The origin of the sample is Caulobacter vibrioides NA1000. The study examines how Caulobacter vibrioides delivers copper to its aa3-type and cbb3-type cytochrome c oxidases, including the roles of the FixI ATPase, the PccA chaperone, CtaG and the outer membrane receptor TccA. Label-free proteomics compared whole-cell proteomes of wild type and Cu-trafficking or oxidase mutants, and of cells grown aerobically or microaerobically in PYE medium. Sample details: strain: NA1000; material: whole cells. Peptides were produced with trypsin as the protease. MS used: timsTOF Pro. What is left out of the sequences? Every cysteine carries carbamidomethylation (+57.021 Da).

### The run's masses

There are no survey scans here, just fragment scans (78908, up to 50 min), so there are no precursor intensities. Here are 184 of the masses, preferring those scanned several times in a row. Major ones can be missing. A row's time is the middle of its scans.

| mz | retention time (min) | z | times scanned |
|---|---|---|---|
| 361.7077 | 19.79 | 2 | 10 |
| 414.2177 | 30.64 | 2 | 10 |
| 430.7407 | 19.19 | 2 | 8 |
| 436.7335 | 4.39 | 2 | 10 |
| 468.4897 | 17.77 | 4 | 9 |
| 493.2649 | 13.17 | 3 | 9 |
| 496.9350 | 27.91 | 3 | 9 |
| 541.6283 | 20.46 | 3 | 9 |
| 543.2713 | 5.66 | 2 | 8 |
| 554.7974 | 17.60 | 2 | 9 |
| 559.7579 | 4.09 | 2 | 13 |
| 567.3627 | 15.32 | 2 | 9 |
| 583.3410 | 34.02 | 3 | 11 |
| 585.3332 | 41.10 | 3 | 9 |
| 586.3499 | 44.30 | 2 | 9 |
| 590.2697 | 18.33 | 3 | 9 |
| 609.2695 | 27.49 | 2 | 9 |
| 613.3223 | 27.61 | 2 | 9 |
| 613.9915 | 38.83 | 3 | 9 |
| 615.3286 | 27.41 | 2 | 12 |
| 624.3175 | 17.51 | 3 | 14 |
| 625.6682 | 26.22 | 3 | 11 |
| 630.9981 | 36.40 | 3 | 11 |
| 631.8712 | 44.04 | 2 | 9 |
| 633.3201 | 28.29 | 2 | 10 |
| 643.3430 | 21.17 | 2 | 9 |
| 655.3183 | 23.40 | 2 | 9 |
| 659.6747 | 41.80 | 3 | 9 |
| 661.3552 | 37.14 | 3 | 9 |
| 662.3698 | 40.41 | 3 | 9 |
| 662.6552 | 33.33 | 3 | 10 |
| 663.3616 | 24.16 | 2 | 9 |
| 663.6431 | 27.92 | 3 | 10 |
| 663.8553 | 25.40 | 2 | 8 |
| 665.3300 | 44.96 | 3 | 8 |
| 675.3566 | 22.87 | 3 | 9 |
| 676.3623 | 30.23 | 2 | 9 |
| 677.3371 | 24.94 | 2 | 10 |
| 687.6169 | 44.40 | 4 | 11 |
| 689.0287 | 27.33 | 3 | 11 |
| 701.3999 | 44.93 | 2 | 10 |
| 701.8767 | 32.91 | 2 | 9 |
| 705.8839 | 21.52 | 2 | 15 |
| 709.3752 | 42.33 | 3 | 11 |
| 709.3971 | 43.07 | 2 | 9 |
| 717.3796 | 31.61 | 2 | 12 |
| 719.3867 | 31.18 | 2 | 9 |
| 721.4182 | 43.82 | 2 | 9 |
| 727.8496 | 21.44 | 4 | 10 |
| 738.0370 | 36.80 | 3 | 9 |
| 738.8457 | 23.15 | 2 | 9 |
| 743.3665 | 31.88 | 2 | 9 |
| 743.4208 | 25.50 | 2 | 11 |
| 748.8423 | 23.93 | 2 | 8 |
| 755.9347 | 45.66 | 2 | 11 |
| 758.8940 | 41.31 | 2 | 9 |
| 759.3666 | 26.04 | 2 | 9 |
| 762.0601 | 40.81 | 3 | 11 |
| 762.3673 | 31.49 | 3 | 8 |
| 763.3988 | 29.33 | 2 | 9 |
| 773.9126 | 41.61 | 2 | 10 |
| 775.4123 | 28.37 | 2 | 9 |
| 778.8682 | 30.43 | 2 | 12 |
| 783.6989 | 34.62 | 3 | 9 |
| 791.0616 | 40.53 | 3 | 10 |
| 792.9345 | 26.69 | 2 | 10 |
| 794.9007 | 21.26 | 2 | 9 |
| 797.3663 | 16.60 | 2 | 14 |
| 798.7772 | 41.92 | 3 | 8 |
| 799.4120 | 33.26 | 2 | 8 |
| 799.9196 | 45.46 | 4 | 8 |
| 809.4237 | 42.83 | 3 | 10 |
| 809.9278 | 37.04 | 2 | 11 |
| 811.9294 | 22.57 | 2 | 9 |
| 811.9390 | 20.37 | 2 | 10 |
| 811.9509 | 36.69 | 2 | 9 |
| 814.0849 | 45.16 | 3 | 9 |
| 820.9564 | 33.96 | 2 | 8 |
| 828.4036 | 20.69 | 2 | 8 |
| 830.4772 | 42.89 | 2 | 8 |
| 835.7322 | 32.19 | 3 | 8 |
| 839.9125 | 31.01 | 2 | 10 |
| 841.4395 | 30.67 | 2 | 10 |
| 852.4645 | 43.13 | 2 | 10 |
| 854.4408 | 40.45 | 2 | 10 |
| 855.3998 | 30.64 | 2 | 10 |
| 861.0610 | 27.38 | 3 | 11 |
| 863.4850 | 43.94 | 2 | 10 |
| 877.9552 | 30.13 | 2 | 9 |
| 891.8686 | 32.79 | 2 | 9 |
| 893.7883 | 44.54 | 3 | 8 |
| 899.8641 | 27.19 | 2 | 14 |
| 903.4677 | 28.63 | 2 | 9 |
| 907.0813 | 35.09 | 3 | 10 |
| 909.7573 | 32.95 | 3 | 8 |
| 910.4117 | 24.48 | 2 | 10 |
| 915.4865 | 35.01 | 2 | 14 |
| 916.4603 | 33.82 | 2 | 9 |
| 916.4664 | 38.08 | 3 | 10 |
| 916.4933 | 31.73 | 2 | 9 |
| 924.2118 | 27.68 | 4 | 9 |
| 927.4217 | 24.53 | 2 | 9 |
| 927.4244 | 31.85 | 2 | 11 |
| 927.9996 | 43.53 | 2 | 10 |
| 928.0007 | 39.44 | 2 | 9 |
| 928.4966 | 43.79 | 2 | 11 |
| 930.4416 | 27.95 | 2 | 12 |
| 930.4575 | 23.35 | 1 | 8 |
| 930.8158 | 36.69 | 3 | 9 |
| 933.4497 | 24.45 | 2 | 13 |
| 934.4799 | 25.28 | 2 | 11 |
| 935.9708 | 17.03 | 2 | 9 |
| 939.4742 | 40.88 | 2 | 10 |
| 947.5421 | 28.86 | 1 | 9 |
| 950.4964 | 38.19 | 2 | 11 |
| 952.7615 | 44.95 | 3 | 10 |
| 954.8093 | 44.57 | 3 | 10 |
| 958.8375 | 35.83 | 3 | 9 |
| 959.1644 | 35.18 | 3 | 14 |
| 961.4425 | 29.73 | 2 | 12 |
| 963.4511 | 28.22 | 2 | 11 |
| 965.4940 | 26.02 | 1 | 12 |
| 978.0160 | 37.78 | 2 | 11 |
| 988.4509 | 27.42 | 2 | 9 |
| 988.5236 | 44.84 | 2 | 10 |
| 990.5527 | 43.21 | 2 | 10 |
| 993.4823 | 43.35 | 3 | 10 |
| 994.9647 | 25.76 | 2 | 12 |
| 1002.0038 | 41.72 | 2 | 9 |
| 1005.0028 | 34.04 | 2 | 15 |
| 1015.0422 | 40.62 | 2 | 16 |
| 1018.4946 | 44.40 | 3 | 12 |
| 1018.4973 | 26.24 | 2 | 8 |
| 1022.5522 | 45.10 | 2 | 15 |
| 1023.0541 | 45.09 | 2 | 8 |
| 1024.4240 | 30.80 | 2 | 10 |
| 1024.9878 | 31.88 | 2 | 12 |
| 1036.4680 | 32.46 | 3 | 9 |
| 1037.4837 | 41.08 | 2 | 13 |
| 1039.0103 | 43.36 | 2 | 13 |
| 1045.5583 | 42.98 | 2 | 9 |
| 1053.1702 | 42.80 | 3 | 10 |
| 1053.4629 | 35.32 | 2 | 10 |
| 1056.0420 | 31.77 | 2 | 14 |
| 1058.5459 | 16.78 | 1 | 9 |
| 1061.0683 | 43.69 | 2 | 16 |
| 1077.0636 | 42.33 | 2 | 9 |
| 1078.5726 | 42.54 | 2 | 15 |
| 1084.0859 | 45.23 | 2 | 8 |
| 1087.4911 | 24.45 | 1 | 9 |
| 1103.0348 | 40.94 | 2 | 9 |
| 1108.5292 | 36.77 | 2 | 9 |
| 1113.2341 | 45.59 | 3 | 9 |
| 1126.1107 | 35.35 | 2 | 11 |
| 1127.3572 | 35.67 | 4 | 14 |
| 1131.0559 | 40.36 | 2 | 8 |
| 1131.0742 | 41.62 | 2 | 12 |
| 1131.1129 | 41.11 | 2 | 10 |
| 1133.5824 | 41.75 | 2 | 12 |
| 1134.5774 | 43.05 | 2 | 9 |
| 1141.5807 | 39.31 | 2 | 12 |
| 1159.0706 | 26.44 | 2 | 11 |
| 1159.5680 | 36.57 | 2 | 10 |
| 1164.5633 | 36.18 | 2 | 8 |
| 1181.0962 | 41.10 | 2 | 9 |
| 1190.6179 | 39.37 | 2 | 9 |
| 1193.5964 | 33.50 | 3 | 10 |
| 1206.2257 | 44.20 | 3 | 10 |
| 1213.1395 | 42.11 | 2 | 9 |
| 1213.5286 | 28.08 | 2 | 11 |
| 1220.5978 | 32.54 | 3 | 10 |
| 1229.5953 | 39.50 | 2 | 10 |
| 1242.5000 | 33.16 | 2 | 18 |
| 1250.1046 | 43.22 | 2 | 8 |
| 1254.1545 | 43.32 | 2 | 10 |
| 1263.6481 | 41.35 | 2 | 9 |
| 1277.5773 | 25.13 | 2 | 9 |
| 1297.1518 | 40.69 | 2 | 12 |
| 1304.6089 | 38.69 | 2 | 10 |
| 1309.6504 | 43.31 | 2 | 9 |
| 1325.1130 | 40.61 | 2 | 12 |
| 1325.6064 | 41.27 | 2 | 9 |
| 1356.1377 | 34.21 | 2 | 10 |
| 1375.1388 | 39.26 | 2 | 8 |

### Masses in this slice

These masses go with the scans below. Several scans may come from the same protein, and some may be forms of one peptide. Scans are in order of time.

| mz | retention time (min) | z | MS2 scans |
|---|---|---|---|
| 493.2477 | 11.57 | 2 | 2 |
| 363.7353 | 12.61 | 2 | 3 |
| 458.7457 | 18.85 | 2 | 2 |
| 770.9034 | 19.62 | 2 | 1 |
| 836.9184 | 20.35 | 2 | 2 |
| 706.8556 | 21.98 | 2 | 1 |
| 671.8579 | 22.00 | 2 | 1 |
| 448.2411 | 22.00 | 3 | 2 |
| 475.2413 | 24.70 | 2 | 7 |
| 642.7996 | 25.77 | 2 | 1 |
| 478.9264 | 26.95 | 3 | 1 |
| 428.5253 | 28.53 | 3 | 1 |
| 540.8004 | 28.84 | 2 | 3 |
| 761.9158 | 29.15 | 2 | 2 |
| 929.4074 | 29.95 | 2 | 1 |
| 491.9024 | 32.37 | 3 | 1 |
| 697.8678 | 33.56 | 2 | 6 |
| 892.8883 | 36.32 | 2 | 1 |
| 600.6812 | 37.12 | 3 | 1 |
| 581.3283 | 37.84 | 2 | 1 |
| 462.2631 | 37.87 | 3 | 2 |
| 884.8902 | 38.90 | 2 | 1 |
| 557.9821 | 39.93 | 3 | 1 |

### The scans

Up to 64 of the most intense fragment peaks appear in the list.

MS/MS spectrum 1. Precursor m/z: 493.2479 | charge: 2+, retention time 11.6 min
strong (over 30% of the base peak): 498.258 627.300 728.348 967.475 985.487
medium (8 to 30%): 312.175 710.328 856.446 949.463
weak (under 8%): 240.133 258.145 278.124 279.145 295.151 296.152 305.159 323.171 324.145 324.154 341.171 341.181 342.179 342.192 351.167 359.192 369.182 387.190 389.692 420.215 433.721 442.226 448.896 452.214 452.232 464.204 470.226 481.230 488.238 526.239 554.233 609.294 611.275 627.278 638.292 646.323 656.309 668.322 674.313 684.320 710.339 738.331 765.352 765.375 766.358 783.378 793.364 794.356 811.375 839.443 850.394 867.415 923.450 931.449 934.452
What it could be:
1. EKTEWHR, probability 99%
What each peak is: y2 at 312.175, y3 at 498.258, y4 at 627.300, y5 at 728.348, y6 at 856.446, b2 at 258.145, b3 at 359.192, b4 at 488.238, b5 at 674.313, b6 at 811.375, y2-NH3 at 295.151, y3-NH3 at 481.230, y4-H2O at 609.294, y5-H2O at 710.339, y6-NH3^2 at 420.215, b2-H2O at 240.133, b3-H2O at 341.181, b4-H2O at 470.226, b5-H2O at 656.309, b6-H2O at 793.364, b6-NH3 at 794.356, a5 at 646.323, a6 at 783.378, precursor at 985.487, internal WH-CO at 296.152, internal WH at 324.145, internal TEWH at 554.233

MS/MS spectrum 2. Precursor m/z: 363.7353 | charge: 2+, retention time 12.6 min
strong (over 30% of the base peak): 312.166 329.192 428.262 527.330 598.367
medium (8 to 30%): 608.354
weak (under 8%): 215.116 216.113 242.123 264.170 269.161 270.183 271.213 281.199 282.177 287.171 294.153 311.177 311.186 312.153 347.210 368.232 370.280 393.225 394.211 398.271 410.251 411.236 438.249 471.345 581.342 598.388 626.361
What it could be:
1. KAVVPGR, probability 99%
What each peak is: y3 at 329.192, y4 at 428.262, y5 at 527.330, y5^2 at 264.170, y6 at 598.367, b4 at 398.271, y2-NH3 at 215.116, y3-NH3 at 312.166, y4-H2O at 410.251, y4-NH3 at 411.236, y6-NH3 at 581.342, b3-H2O at 281.199, b3-NH3 at 282.177, a3 at 271.213, a4 at 370.280, internal AVV at 270.183

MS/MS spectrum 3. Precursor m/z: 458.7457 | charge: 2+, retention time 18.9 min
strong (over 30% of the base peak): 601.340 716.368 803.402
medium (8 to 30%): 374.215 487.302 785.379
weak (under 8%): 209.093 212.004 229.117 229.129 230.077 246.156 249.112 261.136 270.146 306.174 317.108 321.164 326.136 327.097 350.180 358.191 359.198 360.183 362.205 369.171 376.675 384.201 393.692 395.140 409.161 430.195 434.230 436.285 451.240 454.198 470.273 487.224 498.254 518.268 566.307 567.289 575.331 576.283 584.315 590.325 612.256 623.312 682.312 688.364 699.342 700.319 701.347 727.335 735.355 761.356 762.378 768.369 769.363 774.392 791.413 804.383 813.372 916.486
What it could be:
1. LSDNLQAR, probability 99%
What each peak is: y2 at 246.156, y3 at 374.215, y4 at 487.302, y5 at 601.340, y6 at 716.368, y7 at 803.402, b4 at 430.195, y2-NH3 at 229.129, y4-NH3 at 470.273, y5-NH3 at 584.315, y6-NH3 at 699.342, y6-NH3^2 at 350.180, y7-NH3^2 at 393.692, precursor at 916.486, internal DN at 230.077, internal SDN at 317.108

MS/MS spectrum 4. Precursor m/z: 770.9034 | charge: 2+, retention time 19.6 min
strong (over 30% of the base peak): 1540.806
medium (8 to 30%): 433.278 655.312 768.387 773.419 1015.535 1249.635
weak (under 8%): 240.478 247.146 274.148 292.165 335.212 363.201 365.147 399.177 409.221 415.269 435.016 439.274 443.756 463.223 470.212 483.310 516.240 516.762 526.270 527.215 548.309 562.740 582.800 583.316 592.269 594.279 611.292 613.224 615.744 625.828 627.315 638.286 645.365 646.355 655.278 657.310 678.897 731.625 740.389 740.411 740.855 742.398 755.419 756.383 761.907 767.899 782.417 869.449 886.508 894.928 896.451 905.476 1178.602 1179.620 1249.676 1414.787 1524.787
What it could be:
1. KYAYEIQPDGTKK, probability 99%
What each peak is: y4 at 433.278, y5 at 548.309, y6 at 645.365, y7 at 773.419, y8 at 886.508, y8^2 at 443.756, y9 at 1015.535, y10 at 1178.602, y11 at 1249.635, b2 at 292.165, b3 at 363.201, b4 at 526.270, b5 at 655.312, b6 at 768.387, b7 at 896.451, y4-H2O at 415.269, y7-H2O at 755.419, y7-NH3 at 756.383, b5-NH3 at 638.286, a3 at 335.212, a5 at 627.315, precursor-H2O^2 at 761.907, precursor at 1540.806, internal YAYE at 527.215

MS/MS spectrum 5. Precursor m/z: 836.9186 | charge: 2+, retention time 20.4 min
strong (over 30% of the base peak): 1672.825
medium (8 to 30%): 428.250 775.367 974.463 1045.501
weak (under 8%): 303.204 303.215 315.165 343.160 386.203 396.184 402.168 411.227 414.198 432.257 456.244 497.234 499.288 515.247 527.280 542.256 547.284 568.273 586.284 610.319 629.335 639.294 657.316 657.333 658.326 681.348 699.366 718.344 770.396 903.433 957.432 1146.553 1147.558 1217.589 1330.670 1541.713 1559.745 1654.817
What it could be:
1. IGGDIATAAQGGNDEKR, probability 99%
What each peak is: y2 at 303.215, y3 at 432.257, y4 at 547.284, y6 at 718.344, y7 at 775.367, y8 at 903.433, y9 at 974.463, y10 at 1045.501, y11 at 1146.553, y12 at 1217.589, y13 at 1330.670, y16 at 1559.745, b4 at 343.160, b5 at 456.244, b6 at 527.280, b8 at 699.366, b9 at 770.396, y9-NH3 at 957.432, y13-NH3^2 at 657.333, y16-H2O at 1541.713, b7-H2O at 610.319, b8-H2O at 681.348, a4 at 315.165, a5 at 428.250, a6 at 499.288, precursor at 1672.825, y11 13C at 1147.558

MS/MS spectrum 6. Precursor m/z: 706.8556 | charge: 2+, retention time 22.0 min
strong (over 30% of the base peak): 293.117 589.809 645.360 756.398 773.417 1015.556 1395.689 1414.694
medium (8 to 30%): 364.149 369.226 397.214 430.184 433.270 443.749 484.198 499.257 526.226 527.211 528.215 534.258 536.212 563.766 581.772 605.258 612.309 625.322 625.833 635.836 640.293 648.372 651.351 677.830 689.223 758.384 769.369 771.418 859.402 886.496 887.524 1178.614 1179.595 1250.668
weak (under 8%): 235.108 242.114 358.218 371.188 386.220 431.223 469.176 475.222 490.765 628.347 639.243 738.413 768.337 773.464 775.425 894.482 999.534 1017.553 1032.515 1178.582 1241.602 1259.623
Against scan 4, the neutral mass is about 128.10 Da lighter. Recurring here: scan 4's y4, y6, y7, y8, y8^2, y9 and y10. Shifted by that mass: that scan's b3 to 235.108 (b2 here), b5 to 527.211 (b4 here), b6 to 640.293 (b5 here).
What it could be:
1. YAYEIQPDGTKK, probability 99%
What each peak is: y4 at 433.270, y6 at 645.360, y7 at 773.417, y8 at 886.496, y8^2 at 443.749, y9 at 1015.556, y10 at 1178.614, y10^2 at 589.809, y11^2 at 625.322, b2 at 235.108, b4 at 527.211, b5 at 640.293, y7-NH3 at 756.398, internal AYE at 364.149, internal YEIQ at 534.258

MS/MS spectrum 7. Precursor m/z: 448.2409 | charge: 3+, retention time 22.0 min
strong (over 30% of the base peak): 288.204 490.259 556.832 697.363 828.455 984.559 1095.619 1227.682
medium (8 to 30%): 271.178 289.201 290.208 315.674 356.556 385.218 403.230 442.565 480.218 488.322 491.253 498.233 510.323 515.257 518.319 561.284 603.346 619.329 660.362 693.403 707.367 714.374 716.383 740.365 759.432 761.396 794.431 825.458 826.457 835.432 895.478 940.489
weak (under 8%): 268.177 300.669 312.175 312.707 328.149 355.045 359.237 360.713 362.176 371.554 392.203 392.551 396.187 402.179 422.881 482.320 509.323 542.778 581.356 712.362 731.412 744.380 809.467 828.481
What it could be:
1. DDKRPQLSDLR, probability 99%
What each peak is: y2 at 288.204, y3 at 403.230, y4 at 490.259, y5 at 603.346, y6 at 731.412, y7 at 828.455, y8 at 984.559, y9^2 at 556.832, y9^3 at 371.554, y10 at 1227.682, b4 at 515.257, b6 at 740.365, b8 at 940.489, y2-NH3 at 271.178, y3-H2O at 385.218, y6-NH3 at 714.374, y9-NH3 at 1095.619, b4-NH3 at 498.233, b6-NH3^2 at 362.176, b7-H2O at 835.432, precursor-NH3^3 at 442.565

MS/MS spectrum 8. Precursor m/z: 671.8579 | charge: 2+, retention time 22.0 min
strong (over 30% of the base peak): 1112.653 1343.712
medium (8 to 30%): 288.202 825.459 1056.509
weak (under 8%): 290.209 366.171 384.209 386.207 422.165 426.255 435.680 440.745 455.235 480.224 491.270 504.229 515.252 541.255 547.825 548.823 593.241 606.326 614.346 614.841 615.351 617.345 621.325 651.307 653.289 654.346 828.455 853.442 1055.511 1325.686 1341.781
The same neutral mass as scan 7, at another charge and at about the same time. Shared peaks include scan 7's b4, y2 and y7.
What it could be:
1. DDKRPQLSDLR, probability 99%
What each peak is: y2 at 288.202, y7 at 828.455, y9 at 1112.653, y10^2 at 614.346, b4 at 515.252, b7 at 853.442, b9 at 1055.511, y3-NH3 at 386.207, y9-H2O^2 at 547.825, a7 at 825.459, internal PQLSDL at 654.346

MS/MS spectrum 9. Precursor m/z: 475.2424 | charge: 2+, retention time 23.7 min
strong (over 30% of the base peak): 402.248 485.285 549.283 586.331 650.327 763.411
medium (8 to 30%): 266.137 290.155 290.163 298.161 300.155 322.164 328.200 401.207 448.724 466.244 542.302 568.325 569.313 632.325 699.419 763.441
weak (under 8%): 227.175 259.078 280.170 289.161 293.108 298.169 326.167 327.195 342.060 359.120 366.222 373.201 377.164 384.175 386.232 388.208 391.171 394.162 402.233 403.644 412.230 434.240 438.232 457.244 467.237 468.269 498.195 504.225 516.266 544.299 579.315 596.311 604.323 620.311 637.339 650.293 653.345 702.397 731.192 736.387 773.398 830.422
What it could be:
1. GELTM[Oxidation]LGGR, probability 99%
What each peak is: y3 at 289.161, y4 at 402.248, y5 at 549.283, y6 at 650.327, y7 at 763.411, b3 at 300.155, b4 at 401.207, y5-CH4SO at 485.285, y6-CH4SO at 586.331, y6-H2O at 632.325, y7-CH4SO at 699.419, y7-H2O^2 at 373.201, precursor-H2O^2 at 466.244

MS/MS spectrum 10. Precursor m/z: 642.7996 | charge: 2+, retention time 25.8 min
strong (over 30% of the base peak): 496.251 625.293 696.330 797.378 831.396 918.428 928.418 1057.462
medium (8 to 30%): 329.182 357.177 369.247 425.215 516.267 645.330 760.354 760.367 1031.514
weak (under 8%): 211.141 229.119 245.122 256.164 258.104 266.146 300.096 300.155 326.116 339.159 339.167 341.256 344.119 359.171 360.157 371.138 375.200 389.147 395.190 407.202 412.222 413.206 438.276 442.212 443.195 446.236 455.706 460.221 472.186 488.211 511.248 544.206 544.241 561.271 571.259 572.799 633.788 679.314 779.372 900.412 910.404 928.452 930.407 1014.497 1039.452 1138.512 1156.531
What it could be:
1. GAVEMTAEAYSR, probability 99%
What each peak is: y3 at 425.215, y4 at 496.251, y5 at 625.293, y6 at 696.330, y7 at 797.378, y8 at 928.418, y9 at 1057.462, y10 at 1156.531, b4 at 357.177, y2-NH3 at 245.122, y3-H2O at 407.202, y7-H2O at 779.372, y8-H2O at 910.404, y8-H2O^2 at 455.706, y9-H2O at 1039.452, y10-H2O at 1138.512, b4-H2O at 339.167, b6-H2O at 571.259, a4 at 329.182, precursor-H2O^2 at 633.788, internal VE at 229.119, internal AVE at 300.155, internal VEM at 360.157

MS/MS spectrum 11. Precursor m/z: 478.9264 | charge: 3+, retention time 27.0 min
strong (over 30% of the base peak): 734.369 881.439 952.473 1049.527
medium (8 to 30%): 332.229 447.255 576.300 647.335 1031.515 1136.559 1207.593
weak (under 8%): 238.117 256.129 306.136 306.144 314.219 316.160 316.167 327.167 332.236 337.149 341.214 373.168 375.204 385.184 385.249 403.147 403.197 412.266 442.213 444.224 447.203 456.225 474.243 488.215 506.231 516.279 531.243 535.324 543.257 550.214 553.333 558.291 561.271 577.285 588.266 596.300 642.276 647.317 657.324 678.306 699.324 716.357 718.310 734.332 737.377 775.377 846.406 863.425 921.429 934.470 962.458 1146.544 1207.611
What it could be: unknown
Seems to contain ions of: LIASPAFSAEDKGK [z=3] - y3 at 332.229, y4 at 447.255, b6 at 553.333, y5 at 576.300, y6 at 647.335, y7 at 734.369, y8 at 881.439, y9 at 952.473, y10 at 1049.527, y11 at 1136.559, y12 at 1207.593

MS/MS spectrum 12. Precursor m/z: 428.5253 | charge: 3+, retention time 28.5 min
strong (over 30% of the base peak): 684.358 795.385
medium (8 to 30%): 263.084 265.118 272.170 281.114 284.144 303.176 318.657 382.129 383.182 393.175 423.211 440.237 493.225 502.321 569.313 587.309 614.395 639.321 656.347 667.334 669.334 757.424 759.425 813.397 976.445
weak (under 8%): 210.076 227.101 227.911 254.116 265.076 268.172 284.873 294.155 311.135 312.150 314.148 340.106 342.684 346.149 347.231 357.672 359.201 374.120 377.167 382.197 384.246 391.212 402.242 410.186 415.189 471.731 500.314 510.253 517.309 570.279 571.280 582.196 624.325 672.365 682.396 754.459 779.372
What it could be:
1. CFYEPFHQR, probability 99%
What each peak is: y2 at 303.176, y3 at 440.237, y4 at 587.309, y4^2 at 294.155, y5 at 684.358, y5^2 at 342.684, y6 at 813.397, y7 at 976.445, y3-NH3 at 423.211, y4-NH3 at 570.279, y5-NH3 at 667.334, y6-H2O at 795.385, b4-H2O at 582.196

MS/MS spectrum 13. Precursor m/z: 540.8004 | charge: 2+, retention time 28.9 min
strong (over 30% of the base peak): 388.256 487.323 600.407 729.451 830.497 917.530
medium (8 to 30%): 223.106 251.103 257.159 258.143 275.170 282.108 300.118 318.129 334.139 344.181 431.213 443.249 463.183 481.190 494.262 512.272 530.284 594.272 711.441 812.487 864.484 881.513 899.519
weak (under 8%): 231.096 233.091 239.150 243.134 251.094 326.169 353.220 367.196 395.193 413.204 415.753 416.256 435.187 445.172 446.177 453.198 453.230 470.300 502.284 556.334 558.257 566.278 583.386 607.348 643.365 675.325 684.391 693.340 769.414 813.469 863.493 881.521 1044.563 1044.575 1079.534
What it could be:
1. YSTEIVLQK, probability 99%
What each peak is: y2 at 275.170, y3 at 388.256, y4 at 487.323, y5 at 600.407, y6 at 729.451, y7 at 830.497, y7^2 at 415.753, y8 at 917.530, b2 at 251.103, b4 at 481.190, b5 at 594.272, b6 at 693.340, y2-H2O at 257.159, y2-NH3 at 258.143, y4-NH3 at 470.300, y5-NH3 at 583.386, y6-H2O at 711.441, y7-H2O at 812.487, y7-NH3 at 813.469, y8-H2O at 899.519, b2-H2O at 233.091, b3-H2O at 334.139, b4-H2O at 463.183, b6-H2O at 675.325, a2 at 223.106, a4 at 453.198, a5 at 566.278, internal TE at 231.096, internal EI at 243.134, internal STE-H2O at 300.118, internal STE at 318.129, internal TEI-H2O at 326.169, internal TEI at 344.181, internal STEI at 431.213, internal TEIV at 443.249

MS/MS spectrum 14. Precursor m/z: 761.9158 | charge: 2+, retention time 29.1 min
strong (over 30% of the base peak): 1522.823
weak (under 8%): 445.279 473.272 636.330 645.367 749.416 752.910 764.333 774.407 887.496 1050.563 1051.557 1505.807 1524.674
What it could be:
1. KGSTVYIEGALQTR, probability 90%
What each peak is: y6 at 645.367, y7 at 774.407, y8 at 887.496, y9 at 1050.563, b5 at 473.272, b6 at 636.330, b7 at 749.416, a5 at 445.279, precursor-H2O^2 at 752.910, precursor at 1522.823, y9 13C at 1051.557

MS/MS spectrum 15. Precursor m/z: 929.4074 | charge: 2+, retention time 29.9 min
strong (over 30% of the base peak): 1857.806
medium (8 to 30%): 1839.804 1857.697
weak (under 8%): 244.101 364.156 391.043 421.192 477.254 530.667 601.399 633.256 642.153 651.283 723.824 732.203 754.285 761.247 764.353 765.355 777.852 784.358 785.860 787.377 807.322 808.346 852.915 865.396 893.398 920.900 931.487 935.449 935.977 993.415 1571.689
What it could be:
1. EGTPEHLTWQEEMDR, probability 90%
What each peak is: y3 at 421.192, y6 at 807.322, y7 at 993.415, y12^2 at 785.860, b6 at 651.283, b7 at 764.353, b8 at 865.396, b6-H2O at 633.256, precursor-NH3^2 at 920.900, precursor at 1857.806

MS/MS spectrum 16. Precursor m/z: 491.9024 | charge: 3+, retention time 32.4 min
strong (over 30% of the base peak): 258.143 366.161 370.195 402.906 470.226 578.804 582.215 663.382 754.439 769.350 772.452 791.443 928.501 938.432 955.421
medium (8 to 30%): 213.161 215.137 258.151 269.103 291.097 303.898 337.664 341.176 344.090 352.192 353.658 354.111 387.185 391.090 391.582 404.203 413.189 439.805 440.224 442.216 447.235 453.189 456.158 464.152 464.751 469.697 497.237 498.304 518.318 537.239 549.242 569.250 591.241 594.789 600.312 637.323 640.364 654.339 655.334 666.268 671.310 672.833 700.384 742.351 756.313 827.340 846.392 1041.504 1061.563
What it could be:
1. MADPMHQFQIQK, probability 90%
What each peak is: y5 at 663.382, y6 at 791.443, y7 at 928.501, y7^2 at 464.751, y9^2 at 578.804, y2-NH3 at 258.143, y4-H2O at 498.304

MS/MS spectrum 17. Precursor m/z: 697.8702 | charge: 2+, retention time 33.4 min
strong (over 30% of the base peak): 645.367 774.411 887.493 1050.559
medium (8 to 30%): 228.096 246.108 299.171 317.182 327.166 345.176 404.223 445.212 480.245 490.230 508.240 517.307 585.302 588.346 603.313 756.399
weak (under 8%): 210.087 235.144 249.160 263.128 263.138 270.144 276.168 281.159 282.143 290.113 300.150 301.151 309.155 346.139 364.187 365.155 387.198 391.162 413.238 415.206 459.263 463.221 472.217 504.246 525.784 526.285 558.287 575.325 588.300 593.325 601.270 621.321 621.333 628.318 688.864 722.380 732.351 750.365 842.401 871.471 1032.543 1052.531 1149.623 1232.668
Against scan 14, this peptide measures about 128.09 Da lighter. Shared peaks include that scan's y6, y7, y8 and y9. Shifted by that mass: scan 14's b5 to 345.176 (b4 here), b6 to 508.240 (b5 here), b7 to 621.321 (b6 here).
What it could be:
1. GSTVYIEGALQTR, probability 99%
What each peak is: y2 at 276.168, y3 at 404.223, y4 at 517.307, y5 at 588.346, y6 at 645.367, y7 at 774.411, y8 at 887.493, y9 at 1050.559, y9^2 at 525.784, y10 at 1149.623, b3 at 246.108, b4 at 345.176, b5 at 508.240, b6 at 621.321, b7 at 750.365, y3-NH3 at 387.198, y7-H2O at 756.399, y9-H2O at 1032.543, y11-H2O at 1232.668, b3-H2O at 228.096, b4-H2O at 327.166, b5-H2O at 490.230, b6-H2O at 603.313, b7-H2O at 732.351, a4 at 317.182, a5 at 480.245, a6 at 593.325, precursor-H2O^2 at 688.864, internal VY-CO at 235.144, internal VY at 263.138, internal TVY at 364.187, internal YIEG at 463.221, y9^2 13C at 526.285

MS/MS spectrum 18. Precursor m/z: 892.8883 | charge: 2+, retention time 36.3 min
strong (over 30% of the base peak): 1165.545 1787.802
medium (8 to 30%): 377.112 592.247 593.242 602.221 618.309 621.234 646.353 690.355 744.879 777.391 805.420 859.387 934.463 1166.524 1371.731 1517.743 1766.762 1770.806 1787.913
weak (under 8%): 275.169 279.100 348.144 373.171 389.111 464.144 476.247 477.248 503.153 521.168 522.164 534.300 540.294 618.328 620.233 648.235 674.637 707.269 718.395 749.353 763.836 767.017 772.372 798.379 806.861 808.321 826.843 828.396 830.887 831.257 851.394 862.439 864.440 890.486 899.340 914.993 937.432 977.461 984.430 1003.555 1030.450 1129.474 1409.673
What it could be:
1. DGGM[Oxidation]SGVSTDLMDLDQK, probability 99%
What each peak is: y2 at 275.169, y5 at 618.309, y6 at 749.353, y7 at 862.439, y8 at 977.461, y10 at 1165.545, y15^2 at 806.861, b4 at 377.112, b5 at 464.144, b6 at 521.168, b7 at 620.233, b8 at 707.269, b9 at 808.321, y3-NH3 at 373.171, b6-H2O at 503.153, b7-H2O at 602.221

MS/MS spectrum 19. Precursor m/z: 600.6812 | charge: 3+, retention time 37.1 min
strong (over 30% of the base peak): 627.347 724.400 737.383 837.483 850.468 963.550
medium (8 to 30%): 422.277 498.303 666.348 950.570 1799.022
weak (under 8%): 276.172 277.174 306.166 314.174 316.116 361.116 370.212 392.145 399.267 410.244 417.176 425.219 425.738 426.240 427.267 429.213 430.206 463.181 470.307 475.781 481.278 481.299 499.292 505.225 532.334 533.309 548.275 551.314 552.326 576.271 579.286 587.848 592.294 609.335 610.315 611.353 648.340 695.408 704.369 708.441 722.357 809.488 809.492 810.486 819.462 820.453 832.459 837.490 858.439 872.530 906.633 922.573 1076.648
What it could be:
1. KGQLAEPILLADEFKK, probability 99%
What each peak is: y3 at 422.277, y4 at 551.314, y5 at 666.348, y6 at 737.383, y7 at 850.468, y7^2 at 425.738, y8 at 963.550, y9 at 1076.648, b4 at 427.267, b5 at 498.303, b6 at 627.347, b6^2 at 314.174, b7 at 724.400, b8 at 837.483, b9 at 950.570, b9^2 at 475.781, b10^2 at 532.334, y4-H2O at 533.309, y5-H2O at 648.340, y7-H2O at 832.459, b4-NH3 at 410.244, b5-NH3 at 481.278, b6-H2O at 609.335, b6-NH3 at 610.315, b8-NH3 at 820.453, a5 at 470.307, a8 at 809.488, a9 at 922.573, internal FK at 276.172, internal ADE at 316.116, internal GQLA at 370.212, internal DEF at 392.145, internal ADEF at 463.181

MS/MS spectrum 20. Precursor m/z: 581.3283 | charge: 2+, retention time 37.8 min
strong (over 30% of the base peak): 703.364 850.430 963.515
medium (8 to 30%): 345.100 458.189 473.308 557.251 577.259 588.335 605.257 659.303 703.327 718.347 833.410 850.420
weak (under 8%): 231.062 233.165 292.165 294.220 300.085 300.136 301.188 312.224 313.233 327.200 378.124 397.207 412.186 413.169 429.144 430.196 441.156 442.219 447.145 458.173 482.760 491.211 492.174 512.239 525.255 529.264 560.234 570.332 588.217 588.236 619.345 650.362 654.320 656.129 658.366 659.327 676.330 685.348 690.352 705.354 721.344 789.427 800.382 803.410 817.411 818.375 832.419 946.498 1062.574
What it could be:
1. VVIFN[Deamidated]DNLVK, probability 99%
What each peak is: y4 at 473.308, y5 at 588.335, y6 at 703.364, y7 at 850.430, y8 at 963.515, y9 at 1062.574, y6-H2O at 685.348, y7-H2O at 832.419, y7-NH3 at 833.410, b3-H2O at 294.220, internal N[Deamidated]D at 231.062, internal NLV at 327.200, internal N[Deamidated]DNL at 458.189, internal IFN[Deamidated]D at 491.211, internal FN[Deamidated]DN at 492.174

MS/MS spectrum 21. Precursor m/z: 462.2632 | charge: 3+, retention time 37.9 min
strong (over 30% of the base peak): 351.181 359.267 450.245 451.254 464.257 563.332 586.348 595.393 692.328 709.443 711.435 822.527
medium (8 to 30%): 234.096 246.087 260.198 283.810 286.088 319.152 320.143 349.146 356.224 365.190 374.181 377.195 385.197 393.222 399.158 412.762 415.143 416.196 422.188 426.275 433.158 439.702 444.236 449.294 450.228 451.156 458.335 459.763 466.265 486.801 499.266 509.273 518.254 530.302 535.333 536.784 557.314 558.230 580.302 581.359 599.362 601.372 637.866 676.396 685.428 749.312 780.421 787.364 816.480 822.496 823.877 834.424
What it could be:
1. LFGNMLGGHVVLK, probability 99%
What each peak is: y2 at 260.198, y3 at 359.267, y4 at 458.335, y5 at 595.393, y7 at 709.443, y8 at 822.527

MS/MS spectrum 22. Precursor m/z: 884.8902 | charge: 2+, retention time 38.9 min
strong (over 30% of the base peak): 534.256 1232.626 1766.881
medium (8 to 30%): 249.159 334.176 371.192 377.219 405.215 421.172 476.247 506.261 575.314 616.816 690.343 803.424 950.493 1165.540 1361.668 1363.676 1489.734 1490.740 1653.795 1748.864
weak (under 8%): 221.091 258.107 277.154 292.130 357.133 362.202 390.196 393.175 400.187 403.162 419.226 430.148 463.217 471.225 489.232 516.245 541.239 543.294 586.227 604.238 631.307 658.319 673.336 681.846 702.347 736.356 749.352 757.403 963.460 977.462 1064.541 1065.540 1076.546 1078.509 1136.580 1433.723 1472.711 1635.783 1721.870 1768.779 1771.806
Compared with scan 18, the neutral mass is about 16.00 Da lighter. Shared peaks include that scan's y6, y8 and y10. Moved by the same mass: that scan's b7 to 604.238.
What it could be:
1. DGGMSGVSTDLMDLDQK, probability 90%
What each peak is: y3 at 390.196, y6 at 749.352, y8 at 977.462, y8^2 at 489.232, y9 at 1078.509, y10 at 1165.540, b7 at 604.238, b7-H2O at 586.227, precursor at 1768.779
Another precursor seems to contribute: LYGAEPANFLDVGGGASK [z=2] - b2 at 277.154, b3 at 334.176, y4 at 362.202, b4 at 405.215, y5 at 419.226, y6 at 476.247, b5 at 534.256, y7 at 575.314, b6 at 631.307, y8 at 690.343, b7 at 702.347, y9 at 803.424, y10 at 950.493, b9 at 963.460, y11 at 1064.541, b10 at 1076.546, y13 at 1232.626, y14 at 1361.668, y16 at 1489.734

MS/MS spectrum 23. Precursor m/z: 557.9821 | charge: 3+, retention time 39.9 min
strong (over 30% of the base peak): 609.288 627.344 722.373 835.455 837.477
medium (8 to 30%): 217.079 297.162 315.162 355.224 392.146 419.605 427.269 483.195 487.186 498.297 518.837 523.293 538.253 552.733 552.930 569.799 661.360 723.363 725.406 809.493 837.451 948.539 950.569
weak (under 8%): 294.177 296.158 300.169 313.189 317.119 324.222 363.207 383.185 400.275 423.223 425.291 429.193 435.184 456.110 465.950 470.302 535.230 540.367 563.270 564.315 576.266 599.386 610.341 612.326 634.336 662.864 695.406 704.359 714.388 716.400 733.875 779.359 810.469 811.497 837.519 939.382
Compared with scan 19, this peptide measures about 128.10 Da lighter. Shared peaks include scan 19's b4, b5, b6, b8 and b9. Moved by the same mass: scan 19's y3 to 294.177 (y2 here), y4 to 423.223 (y3 here), y5 to 538.253 (y4 here), y6 to 609.288 (y5 here), y7 to 722.373 (y6 here).
What it could be:
1. KGQLAEPILLADEFK, probability 99%
What each peak is: y2 at 294.177, y3 at 423.223, y4 at 538.253, y5 at 609.288, y6 at 722.373, y7 at 835.455, y8 at 948.539, y9^2 at 523.293, b4 at 427.269, b5 at 498.297, b6 at 627.344, b8 at 837.477, b9 at 950.569, y6-H2O at 704.359, internal QLA at 313.189, internal DEF at 392.146

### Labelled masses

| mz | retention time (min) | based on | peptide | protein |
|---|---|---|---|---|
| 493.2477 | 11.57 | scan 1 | EKTEWHR | ssb |
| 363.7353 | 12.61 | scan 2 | KAVVPGR | atpB |
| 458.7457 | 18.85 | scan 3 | LSDNLQAR | Replicative DNA helicase (A0A0H3C7A8) |
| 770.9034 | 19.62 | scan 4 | KYAYEIQPDGTKK | Replicative DNA helicase (A0A0H3C7A8) |
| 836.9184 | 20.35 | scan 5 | IGGDIATAAQGGNDEKR | Replicative DNA helicase (A0A0H3C7A8) |
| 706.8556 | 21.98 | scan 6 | YAYEIQPDGTKK | Replicative DNA helicase (A0A0H3C7A8) |
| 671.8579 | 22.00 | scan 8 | DDKRPQLSDLR | Replicative DNA helicase (A0A0H3C7A8) |
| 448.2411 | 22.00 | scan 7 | DDKRPQLSDLR | Replicative DNA helicase (A0A0H3C7A8) |
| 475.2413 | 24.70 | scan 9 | GELTM[Oxidation]LGGR | ssb |
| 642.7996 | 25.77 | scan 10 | GAVEMTAEAYSR | Replicative DNA helicase (A0A0H3C7A8) |
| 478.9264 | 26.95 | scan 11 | unassigned | - |
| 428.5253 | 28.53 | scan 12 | CFYEPFHQR | Replicative DNA helicase (A0A0H3C7A8) |
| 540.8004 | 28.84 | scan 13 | YSTEIVLQK | ssb |
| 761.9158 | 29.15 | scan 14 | KGSTVYIEGALQTR | ssb |
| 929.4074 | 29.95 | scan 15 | EGTPEHLTWQEEMDR | Replicative DNA helicase (A0A0H3C7A8) |
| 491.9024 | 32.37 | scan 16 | MADPMHQFQIQK | atpB |
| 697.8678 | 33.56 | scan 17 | GSTVYIEGALQTR | ssb |
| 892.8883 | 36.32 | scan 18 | DGGM[Oxidation]SGVSTDLMDLDQK | Replicative DNA helicase (A0A0H3C7A8) |
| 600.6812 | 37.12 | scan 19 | KGQLAEPILLADEFKK | Replicative DNA helicase (A0A0H3C7A8) |
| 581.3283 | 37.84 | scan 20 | VVIFN[Deamidated]DNLVK | ssb |
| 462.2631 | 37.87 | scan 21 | LFGNMLGGHVVLK | atpB |
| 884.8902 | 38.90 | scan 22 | DGGMSGVSTDLMDLDQK | Replicative DNA helicase (A0A0H3C7A8) |
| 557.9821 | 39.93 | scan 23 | KGQLAEPILLADEFK | Replicative DNA helicase (A0A0H3C7A8) |

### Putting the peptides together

- Scans 1, 9, 13, 14, 17 and 20: 6 peptides of Single-stranded DNA-binding protein (ssb, Q9A894). These scans cover residues 50-66, 74-87, 98-106 and 109-117 of its 167 residues.
- Scans 2, 16 and 21: 3 peptides of ATP synthase subunit a (atpB, A0A0H3C557). These scans cover residues 1-12, 55-61 and 179-191 of its 253 residues.
- Scans 3, 4, 5, 6, 7, 8, 10, 12, 15, 18, 19, 22 and 23: 11 peptides of Replicative DNA helicase (CCNA_01737, A0A0H3C7A8). These scans cover residues 48-64, 75-90, 135-151, 186-214, 248-260, 404-414 and 443-457 of its 507 residues.